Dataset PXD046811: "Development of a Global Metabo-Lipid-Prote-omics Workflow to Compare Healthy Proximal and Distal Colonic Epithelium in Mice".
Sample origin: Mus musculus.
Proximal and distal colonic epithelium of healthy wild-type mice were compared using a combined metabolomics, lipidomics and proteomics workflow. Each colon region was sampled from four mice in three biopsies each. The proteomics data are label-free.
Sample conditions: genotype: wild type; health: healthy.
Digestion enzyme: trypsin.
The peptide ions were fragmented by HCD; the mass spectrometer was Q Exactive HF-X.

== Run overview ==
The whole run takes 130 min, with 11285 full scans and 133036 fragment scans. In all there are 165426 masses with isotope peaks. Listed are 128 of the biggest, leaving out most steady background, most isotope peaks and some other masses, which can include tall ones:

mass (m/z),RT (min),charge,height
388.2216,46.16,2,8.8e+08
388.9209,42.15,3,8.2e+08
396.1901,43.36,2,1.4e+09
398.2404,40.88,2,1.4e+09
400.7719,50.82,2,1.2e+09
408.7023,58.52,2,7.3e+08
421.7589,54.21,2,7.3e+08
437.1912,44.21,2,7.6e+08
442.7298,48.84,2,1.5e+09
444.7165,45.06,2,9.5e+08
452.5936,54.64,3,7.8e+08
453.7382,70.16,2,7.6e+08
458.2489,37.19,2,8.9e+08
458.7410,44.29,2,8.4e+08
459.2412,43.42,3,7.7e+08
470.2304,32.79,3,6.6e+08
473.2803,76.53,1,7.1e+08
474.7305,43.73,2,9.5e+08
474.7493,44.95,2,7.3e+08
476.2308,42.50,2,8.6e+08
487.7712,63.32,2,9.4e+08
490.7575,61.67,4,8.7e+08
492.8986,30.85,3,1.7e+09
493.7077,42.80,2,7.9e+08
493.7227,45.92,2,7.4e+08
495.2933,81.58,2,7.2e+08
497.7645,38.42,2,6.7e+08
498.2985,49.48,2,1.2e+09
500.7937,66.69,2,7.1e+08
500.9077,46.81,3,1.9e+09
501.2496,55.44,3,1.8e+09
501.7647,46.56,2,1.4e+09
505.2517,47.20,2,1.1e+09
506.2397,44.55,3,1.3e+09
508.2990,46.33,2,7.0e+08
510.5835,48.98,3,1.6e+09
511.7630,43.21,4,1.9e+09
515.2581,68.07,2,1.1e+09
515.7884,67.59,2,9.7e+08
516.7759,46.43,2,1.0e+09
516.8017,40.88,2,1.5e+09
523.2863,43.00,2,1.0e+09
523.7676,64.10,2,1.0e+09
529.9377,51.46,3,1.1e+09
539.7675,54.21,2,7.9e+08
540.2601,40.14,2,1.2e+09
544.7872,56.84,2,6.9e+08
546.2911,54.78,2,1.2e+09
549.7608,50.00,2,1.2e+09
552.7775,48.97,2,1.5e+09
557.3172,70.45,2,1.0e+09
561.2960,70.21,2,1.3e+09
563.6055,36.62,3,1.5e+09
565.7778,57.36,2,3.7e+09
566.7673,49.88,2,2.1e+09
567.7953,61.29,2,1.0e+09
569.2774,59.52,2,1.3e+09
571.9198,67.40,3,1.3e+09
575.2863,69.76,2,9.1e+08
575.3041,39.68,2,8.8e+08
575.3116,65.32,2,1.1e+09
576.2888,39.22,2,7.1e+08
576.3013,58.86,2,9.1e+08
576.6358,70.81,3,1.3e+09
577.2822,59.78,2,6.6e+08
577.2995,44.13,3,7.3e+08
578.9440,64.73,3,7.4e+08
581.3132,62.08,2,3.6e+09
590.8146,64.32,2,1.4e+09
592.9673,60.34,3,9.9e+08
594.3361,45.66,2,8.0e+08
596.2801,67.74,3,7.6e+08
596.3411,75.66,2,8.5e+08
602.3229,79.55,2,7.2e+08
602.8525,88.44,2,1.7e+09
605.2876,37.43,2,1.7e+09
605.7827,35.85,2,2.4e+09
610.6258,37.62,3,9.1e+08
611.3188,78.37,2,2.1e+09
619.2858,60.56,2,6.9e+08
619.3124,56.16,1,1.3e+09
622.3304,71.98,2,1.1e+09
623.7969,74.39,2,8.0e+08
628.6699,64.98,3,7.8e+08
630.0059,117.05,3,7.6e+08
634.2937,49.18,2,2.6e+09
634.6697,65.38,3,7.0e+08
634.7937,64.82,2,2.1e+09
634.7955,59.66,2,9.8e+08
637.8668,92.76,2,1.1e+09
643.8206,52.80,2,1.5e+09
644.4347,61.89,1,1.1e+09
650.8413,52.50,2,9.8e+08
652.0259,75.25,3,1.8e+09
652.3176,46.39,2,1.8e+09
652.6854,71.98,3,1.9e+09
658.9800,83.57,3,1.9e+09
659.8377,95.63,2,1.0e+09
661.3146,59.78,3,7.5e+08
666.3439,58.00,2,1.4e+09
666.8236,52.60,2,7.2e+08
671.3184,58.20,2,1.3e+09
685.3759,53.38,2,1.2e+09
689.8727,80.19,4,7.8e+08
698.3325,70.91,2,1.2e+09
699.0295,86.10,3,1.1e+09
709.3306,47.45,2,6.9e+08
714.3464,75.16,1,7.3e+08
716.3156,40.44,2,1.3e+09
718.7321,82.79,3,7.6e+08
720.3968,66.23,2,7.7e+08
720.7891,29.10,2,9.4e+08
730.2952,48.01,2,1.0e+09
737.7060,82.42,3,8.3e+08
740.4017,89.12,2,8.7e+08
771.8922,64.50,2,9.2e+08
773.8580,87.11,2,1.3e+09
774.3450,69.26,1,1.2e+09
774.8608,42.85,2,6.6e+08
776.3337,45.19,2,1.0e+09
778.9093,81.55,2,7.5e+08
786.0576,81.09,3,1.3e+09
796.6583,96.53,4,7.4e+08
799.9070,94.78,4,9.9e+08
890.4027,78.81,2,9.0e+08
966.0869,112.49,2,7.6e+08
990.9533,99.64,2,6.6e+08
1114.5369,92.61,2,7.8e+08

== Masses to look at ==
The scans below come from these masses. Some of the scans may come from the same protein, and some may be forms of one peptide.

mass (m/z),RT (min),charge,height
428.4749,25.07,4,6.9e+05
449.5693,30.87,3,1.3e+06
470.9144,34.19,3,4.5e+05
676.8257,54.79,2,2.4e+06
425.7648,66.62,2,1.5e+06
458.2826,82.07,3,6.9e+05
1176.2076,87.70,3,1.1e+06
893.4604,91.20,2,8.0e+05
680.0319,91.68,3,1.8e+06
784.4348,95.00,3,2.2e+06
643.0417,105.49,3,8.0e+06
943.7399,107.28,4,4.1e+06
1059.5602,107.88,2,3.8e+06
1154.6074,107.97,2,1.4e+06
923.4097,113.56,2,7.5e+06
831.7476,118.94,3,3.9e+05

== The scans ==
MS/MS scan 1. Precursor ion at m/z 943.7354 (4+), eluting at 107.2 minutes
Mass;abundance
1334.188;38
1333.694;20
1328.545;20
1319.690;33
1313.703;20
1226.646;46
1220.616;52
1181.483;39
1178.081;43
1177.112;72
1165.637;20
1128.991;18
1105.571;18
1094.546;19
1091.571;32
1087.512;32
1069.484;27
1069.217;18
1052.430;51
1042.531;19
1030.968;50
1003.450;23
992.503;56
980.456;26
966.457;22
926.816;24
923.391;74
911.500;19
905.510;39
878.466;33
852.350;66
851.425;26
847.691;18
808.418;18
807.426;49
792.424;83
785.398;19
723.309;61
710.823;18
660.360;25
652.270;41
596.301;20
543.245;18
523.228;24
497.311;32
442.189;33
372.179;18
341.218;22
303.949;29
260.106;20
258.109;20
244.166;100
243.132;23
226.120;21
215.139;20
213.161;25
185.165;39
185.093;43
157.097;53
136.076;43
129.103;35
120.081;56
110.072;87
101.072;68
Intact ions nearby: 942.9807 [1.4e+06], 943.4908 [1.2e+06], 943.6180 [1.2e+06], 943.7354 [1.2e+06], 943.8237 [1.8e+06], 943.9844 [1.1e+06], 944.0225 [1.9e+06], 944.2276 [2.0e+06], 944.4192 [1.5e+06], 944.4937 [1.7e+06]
Annotation: y2 at 244.166, y6 at 660.360, y7 at 807.426, y8 at 878.466, y9 at 992.503, y11 at 1220.616, y12 at 1319.690, b2 at 213.161, b3 at 341.218, b20(2+) at 1091.571, b23(2+) at 1177.112, b24(2+) at 1226.646, b26(2+) at 1333.694, y1-H2O at 129.103, a2 at 185.165, int LEE at 372.179, imm Q at 101.072, imm H at 110.072, imm F at 120.081, b26(2+) M+1 at 1334.188
ID: LVQFQAPHLEEPHLGLESGVGGGVVDLNAFDSTLPK picked at isotope +1 - 0.75 or LVQFQ[+0.9840]APHLEEPHLGLESGVGGGVVDLNAFDSTLPK - 0.10
From: Oxaloacetate tautomerase Fahd2a, mitochondrial (Fahd2a, Q3TC72)

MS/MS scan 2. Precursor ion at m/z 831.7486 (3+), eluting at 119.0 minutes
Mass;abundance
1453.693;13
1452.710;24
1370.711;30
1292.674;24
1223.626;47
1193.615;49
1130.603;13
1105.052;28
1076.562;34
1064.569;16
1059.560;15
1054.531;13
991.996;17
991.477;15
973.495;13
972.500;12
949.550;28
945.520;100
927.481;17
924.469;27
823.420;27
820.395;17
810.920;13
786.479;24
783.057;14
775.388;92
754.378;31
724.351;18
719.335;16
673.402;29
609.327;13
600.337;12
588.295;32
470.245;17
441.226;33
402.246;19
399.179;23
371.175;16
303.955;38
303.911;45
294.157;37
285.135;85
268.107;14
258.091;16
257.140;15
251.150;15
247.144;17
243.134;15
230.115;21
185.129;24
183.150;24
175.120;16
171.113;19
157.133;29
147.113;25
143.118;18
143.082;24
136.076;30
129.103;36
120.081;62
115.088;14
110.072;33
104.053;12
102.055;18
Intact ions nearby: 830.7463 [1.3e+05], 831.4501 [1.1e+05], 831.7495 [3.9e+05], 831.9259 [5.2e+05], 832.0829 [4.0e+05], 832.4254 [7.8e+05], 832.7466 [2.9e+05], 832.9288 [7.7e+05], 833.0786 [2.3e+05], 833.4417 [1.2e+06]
Annotation: y1 at 147.113, y9 at 1059.560, y10 at 1130.603, y17(2+) at 991.477, y19(2+) at 1105.052, b2 at 285.135, b3 at 399.179, y1-H2O at 129.103, a2 at 257.140, a3 at 371.175, imm E at 102.055, imm H at 110.072, imm F at 120.081
ID: FHNLEGFLEEFADIAKEDQIK - 0.90
From: Chromodomain-helicase-DNA-binding protein 4 (Chd4, Q6PDQ2)
Another precursor seems to contribute: LPC[+57.0215]VEDYLSAILNR (2+, m/z 831.93): y1 at 175.120, y3 at 402.246, b4 at 470.245, y6 at 673.402, y7 at 786.479, y8 at 949.550, y9 at 1064.569, y10 at 1193.615, y11 at 1292.674, y12 at 1452.710

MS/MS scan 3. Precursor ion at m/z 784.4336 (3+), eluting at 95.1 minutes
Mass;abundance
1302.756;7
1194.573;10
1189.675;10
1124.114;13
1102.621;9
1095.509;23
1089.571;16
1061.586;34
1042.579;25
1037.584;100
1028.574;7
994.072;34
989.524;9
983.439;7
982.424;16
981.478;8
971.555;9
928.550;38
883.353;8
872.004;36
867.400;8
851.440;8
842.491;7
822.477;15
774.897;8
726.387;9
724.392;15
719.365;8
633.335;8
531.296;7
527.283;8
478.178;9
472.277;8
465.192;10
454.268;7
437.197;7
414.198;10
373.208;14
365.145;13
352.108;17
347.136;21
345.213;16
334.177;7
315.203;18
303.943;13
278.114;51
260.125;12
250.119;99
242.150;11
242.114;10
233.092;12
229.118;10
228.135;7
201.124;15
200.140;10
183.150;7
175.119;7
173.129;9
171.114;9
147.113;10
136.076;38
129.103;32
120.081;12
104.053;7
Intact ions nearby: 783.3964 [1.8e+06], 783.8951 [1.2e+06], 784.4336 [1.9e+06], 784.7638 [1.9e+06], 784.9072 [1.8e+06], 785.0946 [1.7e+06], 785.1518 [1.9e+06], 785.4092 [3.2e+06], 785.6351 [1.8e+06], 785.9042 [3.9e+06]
Annotation: y1 at 147.113, y8 at 851.440, y10 at 1061.586, y10(2+) at 531.296, y11 at 1189.675, y12 at 1302.756, y15(2+) at 822.477, y16(2+) at 872.004, y17(2+) at 928.550, y18(2+) at 994.072, y19(2+) at 1037.584, b2 at 278.114, b3 at 365.145, y1-H2O at 129.103, y3-NH3 at 345.213, y19-H2O(2+) at 1028.574, b3-H2O at 347.136, b4-H2O at 478.178, a2 at 250.119, int IS-CO at 173.129, int NL-CO at 200.140, int IS at 201.124, int NL at 228.135, int VE at 229.118, imm M at 104.053, imm Y at 136.076
ID: NYSMIVNNLLKPISVESSSKK - 0.90
From: Calcyclin-binding protein (Cacybp, Q9CXW3)

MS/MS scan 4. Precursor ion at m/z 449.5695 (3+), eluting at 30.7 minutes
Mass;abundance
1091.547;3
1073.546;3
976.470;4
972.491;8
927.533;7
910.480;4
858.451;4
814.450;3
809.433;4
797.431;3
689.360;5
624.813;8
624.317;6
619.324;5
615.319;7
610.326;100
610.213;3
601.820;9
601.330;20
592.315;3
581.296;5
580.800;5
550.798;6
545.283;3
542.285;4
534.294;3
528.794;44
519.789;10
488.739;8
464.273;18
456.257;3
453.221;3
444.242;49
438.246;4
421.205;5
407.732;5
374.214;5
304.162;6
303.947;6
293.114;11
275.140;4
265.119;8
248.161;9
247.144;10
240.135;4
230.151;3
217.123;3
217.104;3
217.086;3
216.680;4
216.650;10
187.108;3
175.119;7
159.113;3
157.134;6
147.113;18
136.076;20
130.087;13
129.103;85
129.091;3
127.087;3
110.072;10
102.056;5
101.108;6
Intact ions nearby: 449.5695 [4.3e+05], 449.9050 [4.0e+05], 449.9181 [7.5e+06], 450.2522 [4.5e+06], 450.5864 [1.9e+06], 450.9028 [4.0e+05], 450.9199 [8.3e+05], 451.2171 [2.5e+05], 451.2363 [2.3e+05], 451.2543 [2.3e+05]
Annotation: y1 at 175.119, y2 at 304.162, y3(2+) at 217.104, y6 at 689.360, y8(2+) at 453.221, y9 at 976.470, y9(2+) at 488.739, y10(2+) at 545.283, y11(2+) at 580.800, y12(2+) at 624.317, b2 at 187.108, b3-H2O at 240.135, a2 at 159.113, a3 at 230.151, imm K at 101.108, imm E at 102.056, y11(2+) M+1 at 581.296, y12(2+) M+1 at 624.813
ID: VSAIASEGKAEER - 0.90
From: Isoform 2 of Negative elongation factor B (Nelfb, Q8C4Y3-3) (or a close relative)

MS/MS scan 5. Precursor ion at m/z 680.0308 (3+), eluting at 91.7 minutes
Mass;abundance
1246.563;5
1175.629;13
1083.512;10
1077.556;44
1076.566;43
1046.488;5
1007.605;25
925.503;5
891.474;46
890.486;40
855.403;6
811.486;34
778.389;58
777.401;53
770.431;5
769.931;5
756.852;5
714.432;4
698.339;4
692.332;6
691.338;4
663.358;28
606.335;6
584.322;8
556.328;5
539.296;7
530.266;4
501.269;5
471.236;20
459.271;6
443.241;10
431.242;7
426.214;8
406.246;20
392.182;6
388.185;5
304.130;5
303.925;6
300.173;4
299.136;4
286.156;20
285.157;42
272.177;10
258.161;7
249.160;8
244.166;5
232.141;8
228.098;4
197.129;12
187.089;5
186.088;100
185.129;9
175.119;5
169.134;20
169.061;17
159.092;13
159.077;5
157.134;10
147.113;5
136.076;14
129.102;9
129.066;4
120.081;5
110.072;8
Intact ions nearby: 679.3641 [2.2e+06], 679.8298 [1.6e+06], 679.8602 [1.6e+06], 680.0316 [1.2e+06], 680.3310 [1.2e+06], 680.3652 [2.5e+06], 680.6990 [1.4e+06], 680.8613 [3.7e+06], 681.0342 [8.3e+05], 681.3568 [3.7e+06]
Annotation: y1 at 147.113, y3 at 431.242, y6 at 714.432, y7 at 811.486, y7(2+) at 406.246, y9 at 1007.605, b2 at 159.077, b5 at 388.185, b6 at 501.269, y1-H2O at 129.102, b3-H2O at 228.098, b4-H2O at 299.136, imm H at 110.072, imm F at 120.081
ID: ASSAALSC[+57.0215]SPVPVPAIVHFK - 0.90
From: Tensin-2 (Tns2, Q8CGB6)
Another precursor seems to contribute: GQVWINGFNLGR (2+, m/z 680.86): y1 at 175.119, b2 at 186.088, y2 at 232.141, b3 at 285.157, y4 at 459.271, b4 at 471.236, b5 at 584.322, y5 at 606.335, y6 at 663.358, y7 at 777.401, y8 at 890.486, y9 at 1076.566, y10 at 1175.629

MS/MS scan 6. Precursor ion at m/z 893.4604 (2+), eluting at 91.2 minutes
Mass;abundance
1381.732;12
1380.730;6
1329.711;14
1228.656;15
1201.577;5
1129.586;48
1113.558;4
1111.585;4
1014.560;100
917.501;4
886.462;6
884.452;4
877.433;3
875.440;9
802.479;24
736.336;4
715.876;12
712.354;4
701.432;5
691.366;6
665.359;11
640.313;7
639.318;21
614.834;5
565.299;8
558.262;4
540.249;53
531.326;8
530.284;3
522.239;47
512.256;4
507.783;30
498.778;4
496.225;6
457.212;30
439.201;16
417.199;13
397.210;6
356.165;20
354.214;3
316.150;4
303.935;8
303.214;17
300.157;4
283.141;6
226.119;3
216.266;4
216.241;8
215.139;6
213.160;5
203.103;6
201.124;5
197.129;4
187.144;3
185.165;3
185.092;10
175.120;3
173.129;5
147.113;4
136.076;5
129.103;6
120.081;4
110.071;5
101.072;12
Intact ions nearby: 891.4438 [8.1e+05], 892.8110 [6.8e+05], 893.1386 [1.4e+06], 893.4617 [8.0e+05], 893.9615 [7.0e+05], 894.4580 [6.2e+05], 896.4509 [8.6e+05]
Annotation: y1 at 147.113, y2 at 303.214, y4 at 531.326, y6 at 701.432, y7 at 802.479, y8 at 917.501, y9 at 1014.560, y9(2+) at 507.783, y10 at 1129.586, y10(2+) at 565.299, y11 at 1228.656, y11(2+) at 614.834, y12 at 1329.711, y12(2+) at 665.359, y13(2+) at 715.876, b3 at 356.165, b4 at 457.212, b5 at 558.262, y1-H2O at 129.103, y9-H2O(2+) at 498.778, y10-H2O at 1111.585, b4-H2O at 439.201, b5-H2O at 540.249, b6-H2O at 639.318, precursor-H2O(2+) at 884.452, int TV-CO at 173.129, int TT-H2O at 185.092, int VL-CO at 185.165, int LT-CO at 187.144, int LT-H2O at 197.129, int TV at 201.124, int TT at 203.103, int VL at 213.160, int LT at 215.139, int TVD at 316.150, int TTVD at 417.199
ID: C[+39.9949]VLTTVDPDTGIIDRK - 0.70
From: Mitochondrial amidoxime reducing component 2 (Mtarc2, Q922Q1), if the peptide is right

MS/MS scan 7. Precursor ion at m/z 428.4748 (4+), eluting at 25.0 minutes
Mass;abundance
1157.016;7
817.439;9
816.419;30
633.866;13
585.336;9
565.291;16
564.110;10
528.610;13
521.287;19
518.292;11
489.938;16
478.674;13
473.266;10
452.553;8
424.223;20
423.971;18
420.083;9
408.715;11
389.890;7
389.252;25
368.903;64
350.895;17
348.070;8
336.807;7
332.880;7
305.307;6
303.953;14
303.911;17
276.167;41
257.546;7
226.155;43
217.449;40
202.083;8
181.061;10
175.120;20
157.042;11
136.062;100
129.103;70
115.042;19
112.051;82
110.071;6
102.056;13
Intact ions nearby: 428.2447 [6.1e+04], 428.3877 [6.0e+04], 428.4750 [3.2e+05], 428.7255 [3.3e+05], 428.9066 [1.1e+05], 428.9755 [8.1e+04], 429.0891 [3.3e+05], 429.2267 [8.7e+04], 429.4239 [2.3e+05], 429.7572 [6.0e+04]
Annotation: y1 at 175.120, y2 at 276.167, y3 at 389.252, y4 at 518.292, y7 at 816.419, y7(2+) at 408.715, y9(2+) at 521.287, y10(2+) at 585.336, y11(2+) at 633.866, y13(3+) at 489.938, precursor-H2O(4+) at 423.971, precursor-NH3(4+) at 424.223, imm E at 102.056
ID: QDSNPKPKPSNEITR - 0.99
From: Cordon-bleu protein-like 1 (Cobll1, Q3UMF0)

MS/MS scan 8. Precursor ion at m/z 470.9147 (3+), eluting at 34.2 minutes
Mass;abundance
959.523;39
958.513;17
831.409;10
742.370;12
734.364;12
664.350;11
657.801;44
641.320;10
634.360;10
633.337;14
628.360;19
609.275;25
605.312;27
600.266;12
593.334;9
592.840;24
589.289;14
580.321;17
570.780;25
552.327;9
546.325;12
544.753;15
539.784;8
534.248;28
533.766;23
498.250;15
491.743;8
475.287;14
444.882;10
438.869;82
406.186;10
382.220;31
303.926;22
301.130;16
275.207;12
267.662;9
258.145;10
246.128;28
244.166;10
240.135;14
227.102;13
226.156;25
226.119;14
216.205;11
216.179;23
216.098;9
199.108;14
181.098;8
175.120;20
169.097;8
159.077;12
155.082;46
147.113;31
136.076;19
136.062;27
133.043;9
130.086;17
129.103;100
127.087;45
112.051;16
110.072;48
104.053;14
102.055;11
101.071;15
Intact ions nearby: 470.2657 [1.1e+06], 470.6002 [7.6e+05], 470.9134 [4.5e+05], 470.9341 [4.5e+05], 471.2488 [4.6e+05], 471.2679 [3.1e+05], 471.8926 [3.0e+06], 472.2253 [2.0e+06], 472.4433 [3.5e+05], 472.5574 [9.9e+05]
Annotation: y1 at 175.120, y3 at 406.186, y4 at 534.248, y6 at 734.364, y7 at 831.409, b4 at 382.220, b5(2+) at 240.135, b6 at 580.321, a6 at 552.327, imm Q at 101.071, imm C(cam) at 133.043
ID: RGPAPTPTVQAC[+57.0215]R - 0.90
From: Dapper homolog 3 (Dact3, Q0PHV7)

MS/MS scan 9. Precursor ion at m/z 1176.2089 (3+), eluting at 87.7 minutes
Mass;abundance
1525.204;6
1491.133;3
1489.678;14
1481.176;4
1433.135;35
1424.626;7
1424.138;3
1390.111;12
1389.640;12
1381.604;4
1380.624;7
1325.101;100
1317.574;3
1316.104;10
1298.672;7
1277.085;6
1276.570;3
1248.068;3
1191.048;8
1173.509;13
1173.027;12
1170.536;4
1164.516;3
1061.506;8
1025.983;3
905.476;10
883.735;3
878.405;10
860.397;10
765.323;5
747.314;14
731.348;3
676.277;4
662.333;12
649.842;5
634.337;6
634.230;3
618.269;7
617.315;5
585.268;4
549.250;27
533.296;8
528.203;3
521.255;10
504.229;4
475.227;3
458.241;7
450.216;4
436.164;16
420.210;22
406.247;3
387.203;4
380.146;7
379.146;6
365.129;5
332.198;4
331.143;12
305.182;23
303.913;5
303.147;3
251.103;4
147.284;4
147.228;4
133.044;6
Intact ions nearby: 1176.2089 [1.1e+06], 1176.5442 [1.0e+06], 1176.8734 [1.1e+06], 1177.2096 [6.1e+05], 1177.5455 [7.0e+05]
Annotation: y3 at 305.182, y4 at 420.210, y5 at 533.296, y8 at 905.476, y20(2+) at 1025.983, y21(2+) at 1061.506, y24(2+) at 1191.048, y25(2+) at 1248.068, y26(2+) at 1276.570, y27(2+) at 1325.101, y28(2+) at 1389.640, y29(2+) at 1433.135, y30(2+) at 1489.678, y31(2+) at 1525.204, b3 at 331.143, b5 at 549.250, b6 at 662.333, b8 at 878.405, y12-H2O at 1317.574, y27-H2O(2+) at 1316.104, y28-H2O(2+) at 1380.624, y29-H2O(2+) at 1424.138, y29-NH3(2+) at 1424.626, y30-NH3(2+) at 1481.176, b7-H2O at 731.348, b8-H2O at 860.397, a3 at 303.147, a5 at 521.255, a6 at 634.337, precursor-NH3(3+) at 1170.536, int FAL at 332.198, int GC[+57.0215]F at 365.129, int C[+57.0215]FA at 379.146, int GC[+57.0215]FA at 436.164, int PGNGSD at 528.203, imm C(cam) at 133.044
ID: IGC[+57.0215]FALSEPGNGSDAGAASTTAREEGDSWVLN[+0.9840]GTK - 0.90
From: Short-chain specific acyl-CoA dehydrogenase, mitochondrial (Acads, Q07417)

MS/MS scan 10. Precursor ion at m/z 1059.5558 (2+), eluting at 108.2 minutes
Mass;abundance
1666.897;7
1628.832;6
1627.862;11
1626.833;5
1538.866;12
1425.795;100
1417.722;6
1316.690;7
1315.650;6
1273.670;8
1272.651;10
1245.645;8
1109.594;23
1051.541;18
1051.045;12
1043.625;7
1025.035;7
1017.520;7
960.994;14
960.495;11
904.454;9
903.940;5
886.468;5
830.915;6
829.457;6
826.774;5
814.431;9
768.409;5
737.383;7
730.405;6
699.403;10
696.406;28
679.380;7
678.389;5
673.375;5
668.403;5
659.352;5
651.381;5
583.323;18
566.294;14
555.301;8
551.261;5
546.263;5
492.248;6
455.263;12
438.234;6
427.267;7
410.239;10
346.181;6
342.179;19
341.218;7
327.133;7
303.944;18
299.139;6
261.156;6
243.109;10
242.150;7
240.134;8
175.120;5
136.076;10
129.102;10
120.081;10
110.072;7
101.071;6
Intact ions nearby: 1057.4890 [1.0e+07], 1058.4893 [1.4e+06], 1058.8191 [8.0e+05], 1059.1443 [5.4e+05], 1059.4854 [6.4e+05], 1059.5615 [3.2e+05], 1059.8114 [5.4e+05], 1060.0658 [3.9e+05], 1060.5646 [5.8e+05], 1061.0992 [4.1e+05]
Annotation: y1 at 175.120, y3 at 346.181, y5 at 546.263, y6 at 659.352, y8 at 886.468, y9 at 1017.520, y15 at 1626.833, b4 at 492.248, b2-H2O at 240.134, precursor-NH3(2+) at 1051.045, imm F at 120.081, precursor-NH3(2+) M+1 at 1051.541
ID: EKFSPLTANLMNLLAENGR - 0.90
From: ATP synthase peripheral stalk subunit OSCP, mitochondrial (Atp5po, Q9DB20)

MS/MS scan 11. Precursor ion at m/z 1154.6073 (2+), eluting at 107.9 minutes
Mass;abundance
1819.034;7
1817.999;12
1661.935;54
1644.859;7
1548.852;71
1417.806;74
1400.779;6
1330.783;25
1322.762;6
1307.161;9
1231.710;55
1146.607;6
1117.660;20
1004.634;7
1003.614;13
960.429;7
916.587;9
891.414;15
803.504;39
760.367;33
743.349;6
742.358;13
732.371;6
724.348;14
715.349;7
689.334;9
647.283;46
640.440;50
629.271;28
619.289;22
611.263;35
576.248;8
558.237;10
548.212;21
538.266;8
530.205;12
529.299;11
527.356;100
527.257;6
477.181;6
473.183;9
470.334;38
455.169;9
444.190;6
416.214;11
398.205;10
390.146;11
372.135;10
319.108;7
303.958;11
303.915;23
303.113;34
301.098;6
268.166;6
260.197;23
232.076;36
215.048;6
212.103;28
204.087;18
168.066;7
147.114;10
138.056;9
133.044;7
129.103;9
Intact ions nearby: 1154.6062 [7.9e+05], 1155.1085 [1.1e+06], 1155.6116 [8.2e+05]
Annotation: y1 at 147.114, y2 at 260.197, y4 at 470.334, y5 at 527.356, y6 at 640.440, y7 at 803.504, y8 at 916.587, y9 at 1003.614, y10 at 1117.660, y11 at 1231.710, y12 at 1330.783, y13 at 1417.806, y14 at 1548.852, y15 at 1661.935, b2 at 232.076, b3 at 303.113, b4 at 390.146, b6 at 548.212, b7 at 647.283, b8 at 760.367, b9 at 891.414, y1-H2O at 129.103, y13-NH3 at 1400.779, b4-H2O at 372.135, b5-H2O at 473.183, b6-H2O at 530.205, b7-H2O at 629.271, b8-H2O at 742.358, b10-H2O at 960.429, a7 at 619.289, a8 at 732.371, int LGP at 268.166, int C[+57.0215]AS-H2O at 301.098, int C[+57.0215]AS at 319.108, imm C(cam) at 133.044
ID: AC[+57.0215]ASTGVIMSVNNSLYLGPILK - 0.99
From: Short-chain specific acyl-CoA dehydrogenase, mitochondrial (Acads, Q07417)

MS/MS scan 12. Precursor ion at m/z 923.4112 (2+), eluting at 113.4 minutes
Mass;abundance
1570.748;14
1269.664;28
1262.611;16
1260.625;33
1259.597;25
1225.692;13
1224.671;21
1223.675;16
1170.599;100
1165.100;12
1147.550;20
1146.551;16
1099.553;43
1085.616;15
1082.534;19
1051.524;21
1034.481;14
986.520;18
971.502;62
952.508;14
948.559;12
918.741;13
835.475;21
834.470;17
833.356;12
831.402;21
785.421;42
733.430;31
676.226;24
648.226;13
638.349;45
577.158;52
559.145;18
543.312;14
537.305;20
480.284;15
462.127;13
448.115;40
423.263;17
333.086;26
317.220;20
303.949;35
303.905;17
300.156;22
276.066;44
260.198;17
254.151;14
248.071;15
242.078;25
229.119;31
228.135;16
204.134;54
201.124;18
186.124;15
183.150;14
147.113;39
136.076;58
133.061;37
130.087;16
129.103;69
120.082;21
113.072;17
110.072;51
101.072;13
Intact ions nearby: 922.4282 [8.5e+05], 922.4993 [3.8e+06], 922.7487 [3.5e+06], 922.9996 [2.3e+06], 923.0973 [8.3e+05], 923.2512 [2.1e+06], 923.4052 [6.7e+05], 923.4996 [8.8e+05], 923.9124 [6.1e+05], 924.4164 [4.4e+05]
Annotation: y1 at 147.113, y2 at 260.198, y3 at 423.263, y4 at 537.305, y5 at 638.349, y6 at 785.421, y7 at 971.502, y8 at 1099.553, y9 at 1170.599, y10 at 1269.664, y13 at 1570.748, b2 at 276.066, b3 at 333.086, b4 at 448.115, b5 at 577.158, b6 at 676.226, y1-H2O at 129.103, y1-NH3 at 130.087, y8-NH3 at 1082.534, b5-H2O at 559.145, a2 at 248.071, a6 at 648.226, int EV-CO at 201.124, int EV at 229.119, int EVA at 300.156, int C[+57.0215]GDE at 462.127, imm Q at 101.072, imm F at 120.082, imm Y at 136.076
ID: DC[+57.0215]GDEVAQWFTNYLK - 0.99
From: Mitochondrial amidoxime reducing component 2 (Mtarc2, Q922Q1)
Another precursor seems to contribute: GMTSEERELLIGDKNALQNIILYHLTPGVYIGK (4+, m/z 922.25): y2 at 204.134, y3 at 317.220, y4 at 480.284, y7 at 733.430, y8 at 834.470, b10 at 1146.551

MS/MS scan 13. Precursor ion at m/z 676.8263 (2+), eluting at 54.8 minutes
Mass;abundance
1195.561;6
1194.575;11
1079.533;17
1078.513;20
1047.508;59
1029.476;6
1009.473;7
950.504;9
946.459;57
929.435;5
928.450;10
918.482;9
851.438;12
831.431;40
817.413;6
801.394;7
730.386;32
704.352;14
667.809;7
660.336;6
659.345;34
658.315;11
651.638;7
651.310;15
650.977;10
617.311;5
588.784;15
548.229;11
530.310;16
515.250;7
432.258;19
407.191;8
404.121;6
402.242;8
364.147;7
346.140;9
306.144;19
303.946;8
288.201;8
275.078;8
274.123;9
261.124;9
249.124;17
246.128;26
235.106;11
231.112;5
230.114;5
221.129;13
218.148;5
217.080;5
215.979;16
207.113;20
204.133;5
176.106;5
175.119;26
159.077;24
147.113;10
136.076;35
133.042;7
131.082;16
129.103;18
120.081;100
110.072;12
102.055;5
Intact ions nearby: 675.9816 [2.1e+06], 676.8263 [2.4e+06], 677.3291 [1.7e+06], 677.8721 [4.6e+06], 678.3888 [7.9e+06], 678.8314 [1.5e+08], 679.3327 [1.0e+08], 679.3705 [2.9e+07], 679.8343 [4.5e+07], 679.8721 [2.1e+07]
Annotation: y1 at 175.119, y2 at 288.201, y3 at 402.242, y4 at 530.310, y5 at 659.345, y6 at 730.386, y7 at 831.431, y8 at 946.459, y9 at 1047.508, y10 at 1194.575, b2 at 159.077, b3 at 306.144, b4 at 407.191, y8-H2O at 928.450, y8-NH3 at 929.435, y9-H2O(2+) at 515.250, y10-H2O(2+) at 588.784, a2 at 131.082, precursor-H2O(2+) at 667.809, int TD at 217.080, int FT-CO at 221.129, int FT-H2O at 231.112, int FT at 249.124, int FTD-H2O at 346.140, int FTD at 364.147, imm E at 102.055, imm F at 120.081
ID: SAFTDTAEQNIR - 0.99
From: Sorting nexin-7 (Snx7, Q9CY18)

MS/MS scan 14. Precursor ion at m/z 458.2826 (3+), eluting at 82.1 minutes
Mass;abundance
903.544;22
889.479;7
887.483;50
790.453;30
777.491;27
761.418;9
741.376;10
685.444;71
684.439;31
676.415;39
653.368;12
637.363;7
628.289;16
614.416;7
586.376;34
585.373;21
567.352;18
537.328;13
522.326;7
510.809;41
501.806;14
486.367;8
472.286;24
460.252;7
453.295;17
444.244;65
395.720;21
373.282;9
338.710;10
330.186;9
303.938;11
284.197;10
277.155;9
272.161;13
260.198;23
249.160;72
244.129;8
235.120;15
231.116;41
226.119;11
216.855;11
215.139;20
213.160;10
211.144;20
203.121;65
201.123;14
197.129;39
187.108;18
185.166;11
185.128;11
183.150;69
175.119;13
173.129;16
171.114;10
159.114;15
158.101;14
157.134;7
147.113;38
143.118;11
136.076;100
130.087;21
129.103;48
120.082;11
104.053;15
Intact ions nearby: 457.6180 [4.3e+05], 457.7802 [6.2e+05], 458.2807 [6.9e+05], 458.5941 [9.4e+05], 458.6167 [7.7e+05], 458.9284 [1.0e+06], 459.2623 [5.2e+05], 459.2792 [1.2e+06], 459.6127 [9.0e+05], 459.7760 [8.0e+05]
Annotation: y1 at 175.119, y5 at 676.415, y5(2+) at 338.710, y6 at 790.453, y7 at 903.544, y8(2+) at 501.806, y9(2+) at 537.328, b2 at 187.108, a2 at 159.114, imm Y at 136.076
ID: VSLAVLNPYIKR - 0.99
From: ATP synthase peripheral stalk subunit OSCP, mitochondrial (Atp5po, Q9DB20)
Another precursor seems to contribute: MVVLSLPR (2+, m/z 457.78): b2 at 231.116, b3 at 330.186, y4 at 472.286, y5 at 585.373, y6 at 684.439

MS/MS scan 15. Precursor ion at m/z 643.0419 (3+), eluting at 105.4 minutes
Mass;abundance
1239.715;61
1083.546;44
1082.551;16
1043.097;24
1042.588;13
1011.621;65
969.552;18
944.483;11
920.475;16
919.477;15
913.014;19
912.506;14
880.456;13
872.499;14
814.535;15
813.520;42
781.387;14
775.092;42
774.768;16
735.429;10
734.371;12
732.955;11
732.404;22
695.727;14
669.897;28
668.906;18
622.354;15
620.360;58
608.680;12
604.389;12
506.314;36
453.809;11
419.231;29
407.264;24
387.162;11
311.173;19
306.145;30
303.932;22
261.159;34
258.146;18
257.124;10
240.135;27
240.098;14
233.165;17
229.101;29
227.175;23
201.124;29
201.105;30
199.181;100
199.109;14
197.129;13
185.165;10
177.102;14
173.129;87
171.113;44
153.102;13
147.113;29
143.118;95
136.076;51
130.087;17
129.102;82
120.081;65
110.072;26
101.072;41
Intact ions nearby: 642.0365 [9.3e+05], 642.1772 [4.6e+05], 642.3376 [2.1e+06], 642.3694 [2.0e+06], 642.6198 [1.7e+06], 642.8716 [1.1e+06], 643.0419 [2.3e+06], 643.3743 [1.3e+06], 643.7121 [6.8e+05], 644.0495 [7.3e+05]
Annotation: y1 at 147.113, y8 at 813.520, y8(2+) at 407.264, y10 at 1011.621, y10(2+) at 506.314, y12 at 1239.715, y12(2+) at 620.360, y13(2+) at 669.897, b2 at 171.113, b3 at 258.146, y1-H2O at 129.102, y1-NH3 at 130.087, b2-H2O at 153.102, b3-H2O at 240.135, b4-H2O at 311.173, a2 at 143.118, int SAF at 306.145, int ISAF at 419.231, imm F at 120.081
ID: GISAFLVPMPTPGLTLGKK - 0.90
From: Short-chain specific acyl-CoA dehydrogenase, mitochondrial (Acads, Q07417)

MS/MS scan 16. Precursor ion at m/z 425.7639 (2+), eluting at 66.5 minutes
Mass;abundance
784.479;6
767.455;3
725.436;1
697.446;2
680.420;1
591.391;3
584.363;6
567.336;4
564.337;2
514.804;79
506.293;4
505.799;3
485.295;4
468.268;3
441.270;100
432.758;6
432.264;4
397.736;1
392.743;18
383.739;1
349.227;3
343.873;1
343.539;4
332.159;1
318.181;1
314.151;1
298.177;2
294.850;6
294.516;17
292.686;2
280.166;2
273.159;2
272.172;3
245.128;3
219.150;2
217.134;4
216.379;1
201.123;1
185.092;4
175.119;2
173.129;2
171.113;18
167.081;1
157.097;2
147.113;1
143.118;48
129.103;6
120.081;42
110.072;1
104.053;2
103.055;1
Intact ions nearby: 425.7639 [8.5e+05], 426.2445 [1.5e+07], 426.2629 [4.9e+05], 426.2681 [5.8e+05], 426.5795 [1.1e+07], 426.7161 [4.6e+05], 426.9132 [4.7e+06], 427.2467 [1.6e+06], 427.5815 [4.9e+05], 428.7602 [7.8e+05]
Annotation: y1 at 147.113, y5 at 591.391, y1-H2O at 129.103, imm M at 104.053, imm F at 120.081
ID: MKFALLK - 0.45
From: Protein disulfide-isomerase A6 (Pdia6, Q922R8), if the peptide is right

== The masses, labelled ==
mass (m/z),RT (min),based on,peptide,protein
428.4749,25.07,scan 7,QDSNPKPKPSNEITR,Cobll1
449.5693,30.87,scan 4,VSAIASEGKAEER,Nelfb (or a close relative)
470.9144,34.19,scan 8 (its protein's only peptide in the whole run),RGPAPTPTVQAC[+57.0215]R,Dact3 (rests on one peptide)
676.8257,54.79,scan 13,SAFTDTAEQNIR,Snx7
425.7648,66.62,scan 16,MKFALLK (only a guess),"Pdia6, if the peptide is right"
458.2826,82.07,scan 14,VSLAVLNPYIKR,Atp5po
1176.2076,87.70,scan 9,IGC[+57.0215]FALSEPGNGSDAGAASTTAREEGDSWVLN[+0.9840]GTK,Acads
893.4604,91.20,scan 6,C[+39.9949]VLTTVDPDTGIIDRK (uncertain),"Mtarc2, if the peptide is right"
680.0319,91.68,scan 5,ASSAALSC[+57.0215]SPVPVPAIVHFK,Tns2
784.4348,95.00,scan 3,NYSMIVNNLLKPISVESSSKK,Cacybp
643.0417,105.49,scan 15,GISAFLVPMPTPGLTLGKK,Acads
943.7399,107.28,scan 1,LVQFQAPHLEEPHLGLESGVGGGVVDLNAFDSTLPK picked at isotope +1 (uncertain),Fahd2a
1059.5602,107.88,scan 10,EKFSPLTANLMNLLAENGR,Atp5po
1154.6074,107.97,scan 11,AC[+57.0215]ASTGVIMSVNNSLYLGPILK,Acads
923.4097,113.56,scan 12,DC[+57.0215]GDEVAQWFTNYLK,Mtarc2
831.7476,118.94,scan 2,FHNLEGFLEEFADIAKEDQIK,Chd4

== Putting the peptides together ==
- Scans 9, 11 and 15: 3 peptides of Short-chain specific acyl-CoA dehydrogenase, mitochondrial (Acads, Q07417). These scans cover residues 108-129, 149-183 and 209-227 of its 412 residues.
- Scans 10 and 14: 2 peptides of ATP synthase peripheral stalk subunit OSCP, mitochondrial (Atp5po, Q9DB20). These scans cover residues 74-85 and 99-117 of its 213 residues.